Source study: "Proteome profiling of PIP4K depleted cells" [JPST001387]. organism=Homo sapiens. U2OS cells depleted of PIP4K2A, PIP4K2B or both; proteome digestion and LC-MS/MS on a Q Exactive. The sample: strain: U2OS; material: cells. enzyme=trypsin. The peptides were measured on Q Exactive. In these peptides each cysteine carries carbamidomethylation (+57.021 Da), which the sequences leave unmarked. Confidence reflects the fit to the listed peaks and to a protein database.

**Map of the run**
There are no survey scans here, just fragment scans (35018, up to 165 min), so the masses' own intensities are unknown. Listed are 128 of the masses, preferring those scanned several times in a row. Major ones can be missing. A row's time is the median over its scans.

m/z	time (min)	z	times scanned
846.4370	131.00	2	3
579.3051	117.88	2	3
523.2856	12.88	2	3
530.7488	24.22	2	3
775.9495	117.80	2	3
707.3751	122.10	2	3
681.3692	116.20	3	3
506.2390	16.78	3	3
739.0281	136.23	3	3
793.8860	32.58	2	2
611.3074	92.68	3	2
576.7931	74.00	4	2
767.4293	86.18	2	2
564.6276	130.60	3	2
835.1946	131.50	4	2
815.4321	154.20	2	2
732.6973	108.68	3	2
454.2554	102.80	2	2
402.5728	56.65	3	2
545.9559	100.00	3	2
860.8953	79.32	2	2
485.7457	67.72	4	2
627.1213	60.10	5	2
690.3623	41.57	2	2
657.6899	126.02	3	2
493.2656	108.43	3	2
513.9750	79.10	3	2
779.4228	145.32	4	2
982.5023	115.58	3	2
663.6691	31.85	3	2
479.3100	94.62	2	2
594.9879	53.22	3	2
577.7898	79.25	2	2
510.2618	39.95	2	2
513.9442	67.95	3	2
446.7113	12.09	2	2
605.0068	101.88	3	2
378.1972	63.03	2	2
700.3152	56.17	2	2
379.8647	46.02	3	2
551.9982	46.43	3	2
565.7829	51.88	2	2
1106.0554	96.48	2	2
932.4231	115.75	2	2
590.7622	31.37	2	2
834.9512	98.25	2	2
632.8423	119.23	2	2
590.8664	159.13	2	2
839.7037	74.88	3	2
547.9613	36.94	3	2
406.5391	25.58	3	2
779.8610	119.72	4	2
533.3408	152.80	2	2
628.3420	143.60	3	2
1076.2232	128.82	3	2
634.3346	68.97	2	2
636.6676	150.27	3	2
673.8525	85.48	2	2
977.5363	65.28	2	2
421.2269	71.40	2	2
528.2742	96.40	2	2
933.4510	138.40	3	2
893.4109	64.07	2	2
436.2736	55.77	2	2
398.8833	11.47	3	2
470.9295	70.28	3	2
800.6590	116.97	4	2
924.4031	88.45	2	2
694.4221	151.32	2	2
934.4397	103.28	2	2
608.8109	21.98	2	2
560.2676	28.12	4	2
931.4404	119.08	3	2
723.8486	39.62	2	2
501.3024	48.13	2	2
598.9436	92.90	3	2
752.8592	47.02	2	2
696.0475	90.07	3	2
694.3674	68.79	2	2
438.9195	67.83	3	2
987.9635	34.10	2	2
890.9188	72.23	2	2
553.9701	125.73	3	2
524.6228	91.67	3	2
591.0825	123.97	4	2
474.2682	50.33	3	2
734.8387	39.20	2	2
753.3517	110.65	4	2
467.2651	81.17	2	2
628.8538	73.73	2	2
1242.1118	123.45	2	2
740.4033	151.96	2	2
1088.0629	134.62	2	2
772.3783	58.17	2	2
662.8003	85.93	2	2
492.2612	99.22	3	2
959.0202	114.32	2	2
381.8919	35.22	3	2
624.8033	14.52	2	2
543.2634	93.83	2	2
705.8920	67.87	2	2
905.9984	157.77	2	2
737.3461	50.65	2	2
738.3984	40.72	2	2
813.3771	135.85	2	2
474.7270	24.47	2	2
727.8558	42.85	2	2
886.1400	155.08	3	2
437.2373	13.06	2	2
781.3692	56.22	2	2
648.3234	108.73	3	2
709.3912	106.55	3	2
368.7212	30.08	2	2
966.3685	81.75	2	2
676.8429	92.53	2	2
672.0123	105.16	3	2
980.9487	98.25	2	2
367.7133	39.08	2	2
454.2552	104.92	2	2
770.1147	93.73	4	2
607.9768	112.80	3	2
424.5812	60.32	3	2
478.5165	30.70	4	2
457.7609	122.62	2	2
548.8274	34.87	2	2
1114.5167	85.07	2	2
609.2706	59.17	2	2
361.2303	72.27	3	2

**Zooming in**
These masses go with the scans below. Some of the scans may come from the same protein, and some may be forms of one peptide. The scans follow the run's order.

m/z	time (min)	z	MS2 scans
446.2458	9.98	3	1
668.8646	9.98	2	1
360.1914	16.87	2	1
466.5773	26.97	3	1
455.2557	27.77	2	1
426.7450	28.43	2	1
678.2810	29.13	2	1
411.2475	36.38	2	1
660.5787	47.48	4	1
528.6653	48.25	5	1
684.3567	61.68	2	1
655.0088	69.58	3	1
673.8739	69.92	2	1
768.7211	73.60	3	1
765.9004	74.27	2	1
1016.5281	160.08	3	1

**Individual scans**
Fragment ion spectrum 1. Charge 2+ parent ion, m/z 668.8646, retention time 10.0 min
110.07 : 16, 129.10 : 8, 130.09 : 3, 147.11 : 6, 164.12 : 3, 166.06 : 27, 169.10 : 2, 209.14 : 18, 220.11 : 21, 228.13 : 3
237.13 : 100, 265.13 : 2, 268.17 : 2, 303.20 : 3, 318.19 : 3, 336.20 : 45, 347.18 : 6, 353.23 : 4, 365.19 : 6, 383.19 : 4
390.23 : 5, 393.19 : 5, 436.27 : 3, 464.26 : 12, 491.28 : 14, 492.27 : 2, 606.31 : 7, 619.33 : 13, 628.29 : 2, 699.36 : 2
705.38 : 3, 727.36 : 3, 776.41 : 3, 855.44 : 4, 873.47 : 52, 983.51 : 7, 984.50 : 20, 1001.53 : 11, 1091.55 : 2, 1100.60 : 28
Proposed peptides: {"VHVQPAVDTSGVK": "confident"}
Fragment annotation: 147.11: y1, 303.20: y3, 390.23: y4, 491.28: y5, 606.31: y6, 705.38: y7, 776.41: y8, 873.47: y9, 1001.53: y10, 1100.60: y11, 619.33: y12^2, 237.13: b2, 336.20: b3, 464.26: b4, 1091.55: b11, 129.10: y1-H2O, 130.09: y1-NH3, 983.51: y10-H2O, 984.50: y10-NH3, 318.19: b3-H2O, 209.14: a2, 436.27: a4, 169.10: internal PA, 228.13: internal VQ, 268.17: internal PAV, 365.19: internal HVQ, 383.19: internal PAVD, 110.07: imm(H)

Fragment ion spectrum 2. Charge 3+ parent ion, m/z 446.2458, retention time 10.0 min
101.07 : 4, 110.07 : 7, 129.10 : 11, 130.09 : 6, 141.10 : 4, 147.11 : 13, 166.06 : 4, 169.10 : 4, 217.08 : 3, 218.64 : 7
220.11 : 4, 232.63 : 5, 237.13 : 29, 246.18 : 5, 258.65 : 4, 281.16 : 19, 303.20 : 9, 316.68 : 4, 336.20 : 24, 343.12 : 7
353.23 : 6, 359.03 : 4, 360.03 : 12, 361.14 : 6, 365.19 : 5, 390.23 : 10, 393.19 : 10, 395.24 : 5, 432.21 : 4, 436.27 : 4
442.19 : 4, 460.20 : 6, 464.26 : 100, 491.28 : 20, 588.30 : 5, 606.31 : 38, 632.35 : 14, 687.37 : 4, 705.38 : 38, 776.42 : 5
Same neutral mass as scan 1, in a different charge state and at about the same time. Shared peaks include scan 1's b4, y1, y3, y4, y5, y6, y7 and y8.
Proposed peptides: {"VHVQPAVDTSGVK": "confident"}
Fragment annotation: 147.11: y1, 246.18: y2, 303.20: y3, 390.23: y4, 491.28: y5, 606.31: y6, 705.38: y7, 776.42: y8, 237.13: b2, 336.20: b3, 464.26: b4, 232.63: b4^2, 281.16: b5^2, 632.35: b6, 316.68: b6^2, 129.10: y1-H2O, 130.09: y1-NH3, 588.30: y6-H2O, 687.37: y7-H2O, 436.27: a4, 141.10: internal PA-CO, 169.10: internal PA, 217.08: internal DT, 361.14: internal DTSG, 365.19: internal HVQ, 101.07: imm(Q), 110.07: imm(H)

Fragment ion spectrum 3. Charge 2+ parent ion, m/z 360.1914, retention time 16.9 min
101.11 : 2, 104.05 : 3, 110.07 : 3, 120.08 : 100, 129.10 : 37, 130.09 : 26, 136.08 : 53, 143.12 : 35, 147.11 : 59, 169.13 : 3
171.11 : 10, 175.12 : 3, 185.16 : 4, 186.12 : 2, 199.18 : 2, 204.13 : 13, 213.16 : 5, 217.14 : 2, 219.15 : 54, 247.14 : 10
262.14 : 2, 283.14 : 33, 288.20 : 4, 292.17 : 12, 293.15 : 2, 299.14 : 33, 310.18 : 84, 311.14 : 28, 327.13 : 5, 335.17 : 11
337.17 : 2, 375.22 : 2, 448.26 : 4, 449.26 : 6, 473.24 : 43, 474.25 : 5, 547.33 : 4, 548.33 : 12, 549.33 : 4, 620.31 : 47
Proposed peptides: {"VGIDGMK": "probable"}
Fragment annotation: 147.11: y1, 335.17: y3, 620.31: y6, 130.09: y1-NH3, 129.10: a2, 101.11: imm(K), 104.05: imm(M)

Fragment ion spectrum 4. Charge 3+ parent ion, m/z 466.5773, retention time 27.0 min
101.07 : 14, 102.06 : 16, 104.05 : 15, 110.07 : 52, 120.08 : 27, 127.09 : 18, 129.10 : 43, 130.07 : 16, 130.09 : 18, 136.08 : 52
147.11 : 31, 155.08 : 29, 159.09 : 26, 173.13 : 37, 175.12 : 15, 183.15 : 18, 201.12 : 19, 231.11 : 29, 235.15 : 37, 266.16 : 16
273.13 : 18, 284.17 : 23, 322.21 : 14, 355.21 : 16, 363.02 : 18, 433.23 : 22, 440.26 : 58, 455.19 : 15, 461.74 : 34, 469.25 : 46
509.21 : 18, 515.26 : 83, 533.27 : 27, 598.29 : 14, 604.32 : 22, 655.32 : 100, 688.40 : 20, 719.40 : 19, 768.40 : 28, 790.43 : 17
Proposed peptides: {"QFTVGPLGEGGAHK": "confident"}
Fragment annotation: 147.11: y1, 284.17: y2, 355.21: y3, 469.25: y5, 598.29: y6, 655.32: y7, 768.40: y8, 433.23: y9^2, 461.74: y10^2, 533.27: b5, 129.10: y1-H2O, 130.09: y1-NH3, 266.16: y2-H2O, 515.26: b5-H2O, 101.07: a1, 127.09: internal GP-CO, 155.08: internal GP, 173.13: internal TV-CO, 201.12: internal TV, 102.06: imm(E), 110.07: imm(H), 120.08: imm(F)

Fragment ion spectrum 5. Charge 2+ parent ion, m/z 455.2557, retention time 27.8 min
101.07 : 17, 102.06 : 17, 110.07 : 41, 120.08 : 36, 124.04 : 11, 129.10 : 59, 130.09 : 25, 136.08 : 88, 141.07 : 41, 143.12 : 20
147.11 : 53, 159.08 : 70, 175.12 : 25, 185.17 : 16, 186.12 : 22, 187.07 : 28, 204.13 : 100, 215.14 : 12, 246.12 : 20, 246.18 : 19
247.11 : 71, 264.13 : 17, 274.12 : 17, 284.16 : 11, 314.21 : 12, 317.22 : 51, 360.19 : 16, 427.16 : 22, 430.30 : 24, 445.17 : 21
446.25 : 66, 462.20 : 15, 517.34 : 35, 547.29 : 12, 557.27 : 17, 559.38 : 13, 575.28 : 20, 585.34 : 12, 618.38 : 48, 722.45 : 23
Proposed peptides: {"QYTSLLGK": "confident"}
Fragment annotation: 147.11: y1, 204.13: y2, 317.22: y3, 430.30: y4, 517.34: y5, 618.38: y6, 129.10: y1-H2O, 130.09: y1-NH3, 186.12: y2-H2O, 274.12: b2-H2O, 462.20: b4-H2O, 575.28: b5-H2O, 101.07: a1, 264.13: a2, 446.25: p-H2O^2, 314.21: internal SLL, 136.08: imm(Y)

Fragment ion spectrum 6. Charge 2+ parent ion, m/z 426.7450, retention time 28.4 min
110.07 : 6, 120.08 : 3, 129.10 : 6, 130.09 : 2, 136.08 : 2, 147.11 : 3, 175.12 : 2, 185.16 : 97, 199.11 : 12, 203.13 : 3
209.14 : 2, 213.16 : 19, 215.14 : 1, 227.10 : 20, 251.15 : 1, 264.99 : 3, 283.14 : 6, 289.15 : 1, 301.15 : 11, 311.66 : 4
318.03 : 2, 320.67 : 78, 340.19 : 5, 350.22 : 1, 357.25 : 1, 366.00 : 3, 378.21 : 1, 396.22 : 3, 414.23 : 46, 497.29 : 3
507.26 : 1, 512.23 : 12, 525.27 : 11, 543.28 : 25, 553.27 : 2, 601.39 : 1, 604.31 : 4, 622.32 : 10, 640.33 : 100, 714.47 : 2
Proposed peptides: {"VIPELN[Ammonia-loss]GK": "likely"}
Fragment annotation: 147.11: y1, 301.15: y3, 414.23: y4, 543.28: y5, 640.33: y6, 320.67: y6^2, 213.16: b2, 129.10: y1-H2O, 130.09: y1-NH3, 283.14: y3-H2O, 396.22: y4-H2O, 199.11: y4-NH3^2, 525.27: y5-H2O, 622.32: y6-H2O, 311.66: y6-H2O^2, 185.16: a2, 227.10: internal PE, 340.19: internal IPE

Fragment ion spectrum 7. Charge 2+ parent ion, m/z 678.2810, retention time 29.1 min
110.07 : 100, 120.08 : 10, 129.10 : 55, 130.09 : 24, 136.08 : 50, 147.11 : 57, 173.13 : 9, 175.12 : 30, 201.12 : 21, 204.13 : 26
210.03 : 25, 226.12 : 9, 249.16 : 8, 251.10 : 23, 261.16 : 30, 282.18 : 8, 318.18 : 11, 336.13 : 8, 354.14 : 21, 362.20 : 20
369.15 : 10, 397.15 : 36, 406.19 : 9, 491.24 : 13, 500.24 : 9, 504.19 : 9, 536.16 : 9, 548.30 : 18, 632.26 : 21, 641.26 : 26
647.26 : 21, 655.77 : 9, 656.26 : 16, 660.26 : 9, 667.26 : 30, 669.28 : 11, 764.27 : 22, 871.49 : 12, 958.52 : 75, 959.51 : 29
Proposed peptides: no reliable match

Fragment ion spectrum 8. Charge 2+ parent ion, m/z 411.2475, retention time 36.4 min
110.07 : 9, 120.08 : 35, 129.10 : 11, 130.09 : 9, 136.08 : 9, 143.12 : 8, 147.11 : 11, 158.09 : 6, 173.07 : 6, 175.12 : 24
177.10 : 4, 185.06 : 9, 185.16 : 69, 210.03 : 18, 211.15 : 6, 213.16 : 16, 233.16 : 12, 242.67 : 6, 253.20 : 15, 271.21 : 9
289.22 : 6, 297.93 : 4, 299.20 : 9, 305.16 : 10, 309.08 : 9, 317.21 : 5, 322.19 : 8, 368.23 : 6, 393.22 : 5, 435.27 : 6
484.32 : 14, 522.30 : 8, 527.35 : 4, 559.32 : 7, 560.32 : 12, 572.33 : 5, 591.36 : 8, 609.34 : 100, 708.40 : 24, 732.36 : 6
Proposed peptides: {"IVSSIFR": "confident"}
Fragment annotation: 175.12: y1, 322.19: y2, 435.27: y3, 522.30: y4, 609.34: y5, 708.40: y6, 213.16: b2, 158.09: y1-NH3, 305.16: y2-NH3, 185.16: a2, 120.08: imm(F)

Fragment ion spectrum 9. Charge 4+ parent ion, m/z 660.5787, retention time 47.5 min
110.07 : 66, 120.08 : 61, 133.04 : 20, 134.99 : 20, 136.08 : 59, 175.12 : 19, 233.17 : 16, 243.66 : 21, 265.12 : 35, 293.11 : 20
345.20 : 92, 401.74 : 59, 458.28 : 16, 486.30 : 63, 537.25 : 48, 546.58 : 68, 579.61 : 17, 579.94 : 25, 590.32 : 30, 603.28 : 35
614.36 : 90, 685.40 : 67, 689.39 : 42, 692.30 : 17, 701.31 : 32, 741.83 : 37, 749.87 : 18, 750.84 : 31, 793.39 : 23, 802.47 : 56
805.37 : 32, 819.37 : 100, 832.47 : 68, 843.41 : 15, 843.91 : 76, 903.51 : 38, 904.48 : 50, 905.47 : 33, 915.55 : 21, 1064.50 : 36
Proposed peptides: {"CTYRPAMEGPHTVHVAFAGAPITR": "probable"}
Fragment annotation: 175.12: y1, 486.30: y4, 243.66: y4^2, 614.36: y6, 685.40: y7, 832.47: y8, 903.51: y9, 701.31: b12^2, 750.84: b13^2, 819.37: b14^2, 546.58: b14^3, 579.61: b15^3, 603.28: b16^3, 692.30: b12-H2O^2, 741.83: b13-H2O^2, 133.04: a1, 265.12: internal TY, 110.07: imm(H), 120.08: imm(F), 136.08: imm(Y), 579.94: b15^3 M+1

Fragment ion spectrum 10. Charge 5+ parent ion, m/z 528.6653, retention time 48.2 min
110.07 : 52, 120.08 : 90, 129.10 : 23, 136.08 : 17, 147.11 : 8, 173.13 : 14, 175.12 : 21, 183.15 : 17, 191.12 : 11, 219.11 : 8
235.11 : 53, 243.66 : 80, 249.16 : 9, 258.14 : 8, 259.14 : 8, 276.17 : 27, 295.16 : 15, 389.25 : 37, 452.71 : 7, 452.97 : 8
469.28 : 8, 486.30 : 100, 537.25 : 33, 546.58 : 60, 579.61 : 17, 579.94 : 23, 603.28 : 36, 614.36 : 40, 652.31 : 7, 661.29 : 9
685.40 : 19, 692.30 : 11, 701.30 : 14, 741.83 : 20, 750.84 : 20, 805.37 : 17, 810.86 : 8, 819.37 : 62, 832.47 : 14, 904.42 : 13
The same neutral mass as scan 9, at another charge. Recurring here: that scan's b15^3, b16^3, y1, y4, y4^2, y6, y7 and y8.
Proposed peptides: {"CTYRPAMEGPHTVHVAFAGAPITR": "probable"}
Fragment annotation: 175.12: y1, 276.17: y2, 389.25: y3, 486.30: y4, 243.66: y4^2, 614.36: y6, 685.40: y7, 832.47: y8, 701.30: b12^2, 750.84: b13^2, 819.37: b14^2, 546.58: b14^3, 579.61: b15^3, 904.42: b16^2, 603.28: b16^3, 652.31: b17^3, 259.14: y2-NH3, 469.28: y4-NH3, 692.30: b12-H2O^2, 741.83: b13-H2O^2, 810.86: b14-NH3^2, 191.12: internal AF-CO, 219.11: internal AF, 110.07: imm(H), 120.08: imm(F), 136.08: imm(Y), 579.94: b15^3 M+1

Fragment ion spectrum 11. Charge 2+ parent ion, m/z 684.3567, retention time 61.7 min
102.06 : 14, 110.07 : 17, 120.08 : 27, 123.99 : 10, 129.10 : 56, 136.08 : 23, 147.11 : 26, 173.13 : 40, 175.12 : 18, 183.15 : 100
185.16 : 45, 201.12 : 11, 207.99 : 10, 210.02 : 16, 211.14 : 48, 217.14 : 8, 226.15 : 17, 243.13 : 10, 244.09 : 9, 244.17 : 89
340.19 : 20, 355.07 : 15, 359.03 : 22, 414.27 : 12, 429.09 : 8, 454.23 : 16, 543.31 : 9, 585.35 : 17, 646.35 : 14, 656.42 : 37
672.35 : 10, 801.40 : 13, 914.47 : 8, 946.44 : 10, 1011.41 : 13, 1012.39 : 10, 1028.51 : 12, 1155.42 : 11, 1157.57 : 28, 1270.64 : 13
Proposed peptides: {"PLENLEEEGLPK": "confident"}
Fragment annotation: 147.11: y1, 244.17: y2, 414.27: y4, 543.31: y5, 672.35: y6, 801.40: y7, 914.47: y8, 1028.51: y9, 1157.57: y10, 1270.64: y11, 211.14: b2, 340.19: b3, 454.23: b4, 129.10: y1-H2O, 226.15: y2-H2O, 183.15: a2, 243.13: internal LE, 244.09: internal EN, 102.06: imm(E)

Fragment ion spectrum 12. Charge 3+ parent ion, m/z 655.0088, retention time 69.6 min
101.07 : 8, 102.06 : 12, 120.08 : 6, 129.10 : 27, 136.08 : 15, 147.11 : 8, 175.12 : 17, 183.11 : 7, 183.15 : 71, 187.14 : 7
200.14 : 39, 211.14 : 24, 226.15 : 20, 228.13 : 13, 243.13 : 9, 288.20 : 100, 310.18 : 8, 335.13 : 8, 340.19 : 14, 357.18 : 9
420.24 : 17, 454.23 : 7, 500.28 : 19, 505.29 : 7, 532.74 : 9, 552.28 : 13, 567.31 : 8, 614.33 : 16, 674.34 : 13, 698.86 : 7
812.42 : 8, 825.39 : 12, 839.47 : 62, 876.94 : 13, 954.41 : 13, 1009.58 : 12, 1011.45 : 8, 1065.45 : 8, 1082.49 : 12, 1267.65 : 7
Relative to scan 11, the neutral mass is about 595.31 Da heavier. The peaks in common include scan 11's b2, b3 and b4. Moved by the same mass: that scan's y2 to 839.47 (y7 here), y4 to 1009.58 (y9 here), y6 to 1267.65 (y11 here).
Proposed peptides: {"PLENLEEEGLPKNPDLR": "confident"}
Fragment annotation: 175.12: y1, 288.20: y2, 500.28: y4, 614.33: y5, 839.47: y7, 420.24: y7^2, 1009.58: y9, 505.29: y9^2, 1267.65: y11, 698.86: y12^2, 812.42: y14^2, 876.94: y15^2, 211.14: b2, 340.19: b3, 454.23: b4, 567.31: b5, 825.39: b7, 1011.45: b9, 183.15: a2, 200.14: internal NL-CO, 226.15: internal PK, 228.13: internal NL, 243.13: internal LE, 357.18: internal LEN, 552.28: internal PKNPD, 102.06: imm(E)

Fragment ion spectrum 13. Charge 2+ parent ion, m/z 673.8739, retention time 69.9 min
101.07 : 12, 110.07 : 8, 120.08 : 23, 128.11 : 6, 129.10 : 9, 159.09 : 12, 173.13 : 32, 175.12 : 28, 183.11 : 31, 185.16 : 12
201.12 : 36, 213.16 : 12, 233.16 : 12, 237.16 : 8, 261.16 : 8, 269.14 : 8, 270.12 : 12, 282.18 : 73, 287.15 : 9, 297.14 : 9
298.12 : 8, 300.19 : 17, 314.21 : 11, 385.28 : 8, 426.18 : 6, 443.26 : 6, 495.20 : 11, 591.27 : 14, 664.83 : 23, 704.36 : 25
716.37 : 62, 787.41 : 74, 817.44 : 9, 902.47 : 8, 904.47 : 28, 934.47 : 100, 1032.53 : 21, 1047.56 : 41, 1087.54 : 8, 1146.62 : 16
Proposed peptides: {"VTVLFAGQNIER": "confident"}
Fragment annotation: 175.12: y1, 716.37: y6, 787.41: y7, 934.47: y8, 1047.56: y9, 1146.62: y10, 201.12: b2, 300.19: b3, 183.11: b2-H2O, 282.18: b3-H2O, 173.13: a2, 185.16: internal VL-CO, 213.16: internal VL, 233.16: internal LF-CO, 261.16: internal LF, 314.21: internal TVL, 101.07: imm(Q), 120.08: imm(F)

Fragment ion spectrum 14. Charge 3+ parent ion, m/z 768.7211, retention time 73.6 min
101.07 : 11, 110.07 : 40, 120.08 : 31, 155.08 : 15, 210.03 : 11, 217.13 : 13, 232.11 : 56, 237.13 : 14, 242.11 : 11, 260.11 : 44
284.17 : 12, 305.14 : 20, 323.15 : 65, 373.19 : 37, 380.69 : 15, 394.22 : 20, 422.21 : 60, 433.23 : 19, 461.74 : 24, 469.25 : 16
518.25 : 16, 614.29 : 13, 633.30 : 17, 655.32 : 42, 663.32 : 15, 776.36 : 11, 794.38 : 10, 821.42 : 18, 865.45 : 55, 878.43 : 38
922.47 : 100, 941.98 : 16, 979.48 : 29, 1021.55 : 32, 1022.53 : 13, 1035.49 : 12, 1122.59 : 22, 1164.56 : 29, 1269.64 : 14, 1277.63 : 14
Against scan 4, the neutral mass is about 906.43 Da heavier. Shared peaks include that scan's y2, y5, y7, y9^2 and y10^2.
Proposed peptides: {"GQHVPGSPFQFTVGPLGEGGAHK": "confident"}
Fragment annotation: 284.17: y2, 469.25: y5, 655.32: y7, 865.45: y9, 433.23: y9^2, 922.47: y10, 461.74: y10^2, 1021.55: y11, 1122.59: y12, 821.42: y16^2, 941.98: y19^2, 323.15: b3, 422.21: b4, 663.32: b7, 380.69: b8^2, 1035.49: b10, 518.25: b10^2, 394.22: y4-H2O, 305.14: b3-H2O, 1164.56: b11-H2O, 633.30: b12-H2O^2, 155.08: internal PG, 237.13: internal HV, 242.11: internal PGS, 373.19: internal PFQ, 614.29: internal PGSPFQ, 101.07: imm(Q), 110.07: imm(H), 120.08: imm(F)

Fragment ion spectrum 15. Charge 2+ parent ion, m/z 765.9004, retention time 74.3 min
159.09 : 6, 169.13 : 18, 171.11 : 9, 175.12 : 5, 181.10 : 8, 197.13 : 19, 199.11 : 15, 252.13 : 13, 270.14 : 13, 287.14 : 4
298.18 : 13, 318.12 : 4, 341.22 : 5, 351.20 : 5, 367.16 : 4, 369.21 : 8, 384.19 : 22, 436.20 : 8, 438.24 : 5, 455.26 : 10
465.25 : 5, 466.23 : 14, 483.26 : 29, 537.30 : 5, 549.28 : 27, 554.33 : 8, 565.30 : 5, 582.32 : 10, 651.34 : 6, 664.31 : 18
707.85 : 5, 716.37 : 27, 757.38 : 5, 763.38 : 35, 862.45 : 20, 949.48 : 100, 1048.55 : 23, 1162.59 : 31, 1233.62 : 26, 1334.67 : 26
Proposed peptides: {"VPTANVSVVDLTCR": "confident"}
Fragment annotation: 175.12: y1, 436.20: y3, 549.28: y4, 664.31: y5, 763.38: y6, 862.45: y7, 949.48: y8, 1048.55: y9, 1162.59: y10, 1233.62: y11, 1334.67: y12, 716.37: y13^2, 197.13: b2, 298.18: b3, 369.21: b4, 483.26: b5, 582.32: b6, 318.12: y2-NH3, 707.85: y13-NH3^2, 351.20: b4-H2O, 465.25: b5-H2O, 466.23: b5-NH3, 565.30: b6-NH3, 651.34: b7-H2O, 169.13: a2, 341.22: a4, 455.26: a5, 554.33: a6, 757.38: p-NH3^2, 171.11: internal PT-CO, 181.10: internal PT-H2O, 199.11: internal PT, 252.13: internal PTA-H2O, 270.14: internal PTA, 287.14: internal TAN, 384.19: internal PTAN

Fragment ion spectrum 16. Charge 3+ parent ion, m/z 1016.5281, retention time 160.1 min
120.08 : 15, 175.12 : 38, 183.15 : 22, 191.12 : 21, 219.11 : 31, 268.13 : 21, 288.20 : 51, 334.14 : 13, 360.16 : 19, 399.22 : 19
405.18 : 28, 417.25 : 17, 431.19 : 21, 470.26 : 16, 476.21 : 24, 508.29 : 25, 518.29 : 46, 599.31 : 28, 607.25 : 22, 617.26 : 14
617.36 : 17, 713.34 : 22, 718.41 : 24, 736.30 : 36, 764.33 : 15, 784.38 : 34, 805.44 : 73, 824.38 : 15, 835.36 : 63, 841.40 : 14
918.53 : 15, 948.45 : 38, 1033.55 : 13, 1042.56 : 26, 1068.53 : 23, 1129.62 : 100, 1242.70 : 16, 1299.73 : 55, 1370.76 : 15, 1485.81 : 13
Proposed peptides: none found

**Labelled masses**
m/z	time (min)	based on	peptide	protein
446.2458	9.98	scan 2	VHVQPAVDTSGVK	FLNC
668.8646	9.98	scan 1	VHVQPAVDTSGVK	FLNC
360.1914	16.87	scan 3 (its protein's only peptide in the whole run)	VGIDGMK	FGD4 (rests on one peptide)
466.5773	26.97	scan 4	QFTVGPLGEGGAHK	FLNC (or a close relative)
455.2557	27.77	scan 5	QYTSLLGK	DIABLO
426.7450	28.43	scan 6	VIPELN[Ammonia-loss]GK (uncertain)	GAPDH, if the peptide is right
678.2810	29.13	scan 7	unknown	-
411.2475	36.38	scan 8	IVSSIFR	PSME3IP1
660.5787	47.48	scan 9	CTYRPAMEGPHTVHVAFAGAPITR	FLNC
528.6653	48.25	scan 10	CTYRPAMEGPHTVHVAFAGAPITR	FLNC
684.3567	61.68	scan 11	PLENLEEEGLPK	PSMD6
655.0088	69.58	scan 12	PLENLEEEGLPKNPDLR	PSMD6
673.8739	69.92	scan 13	VTVLFAGQNIER	FLNC
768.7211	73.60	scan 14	GQHVPGSPFQFTVGPLGEGGAHK	FLNC (or a close relative)
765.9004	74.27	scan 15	VPTANVSVVDLTCR	GAPDH
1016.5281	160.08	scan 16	unknown	-

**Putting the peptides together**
- Scans 1, 2, 4, 9, 10, 13 and 14: 5 peptides of Filamin-C (FLNC, Q14315). These scans cover residues 350-361, 438-461, 1242-1254 and 2294-2316 of its 2725 residues. 2 of the peptides could also come from a close relative.
- Scans 11 and 12: 2 peptides of 26S proteasome non-ATPase regulatory subunit 6 (PSMD6, Q15008). These scans cover residues 2-18 of its 389 residues.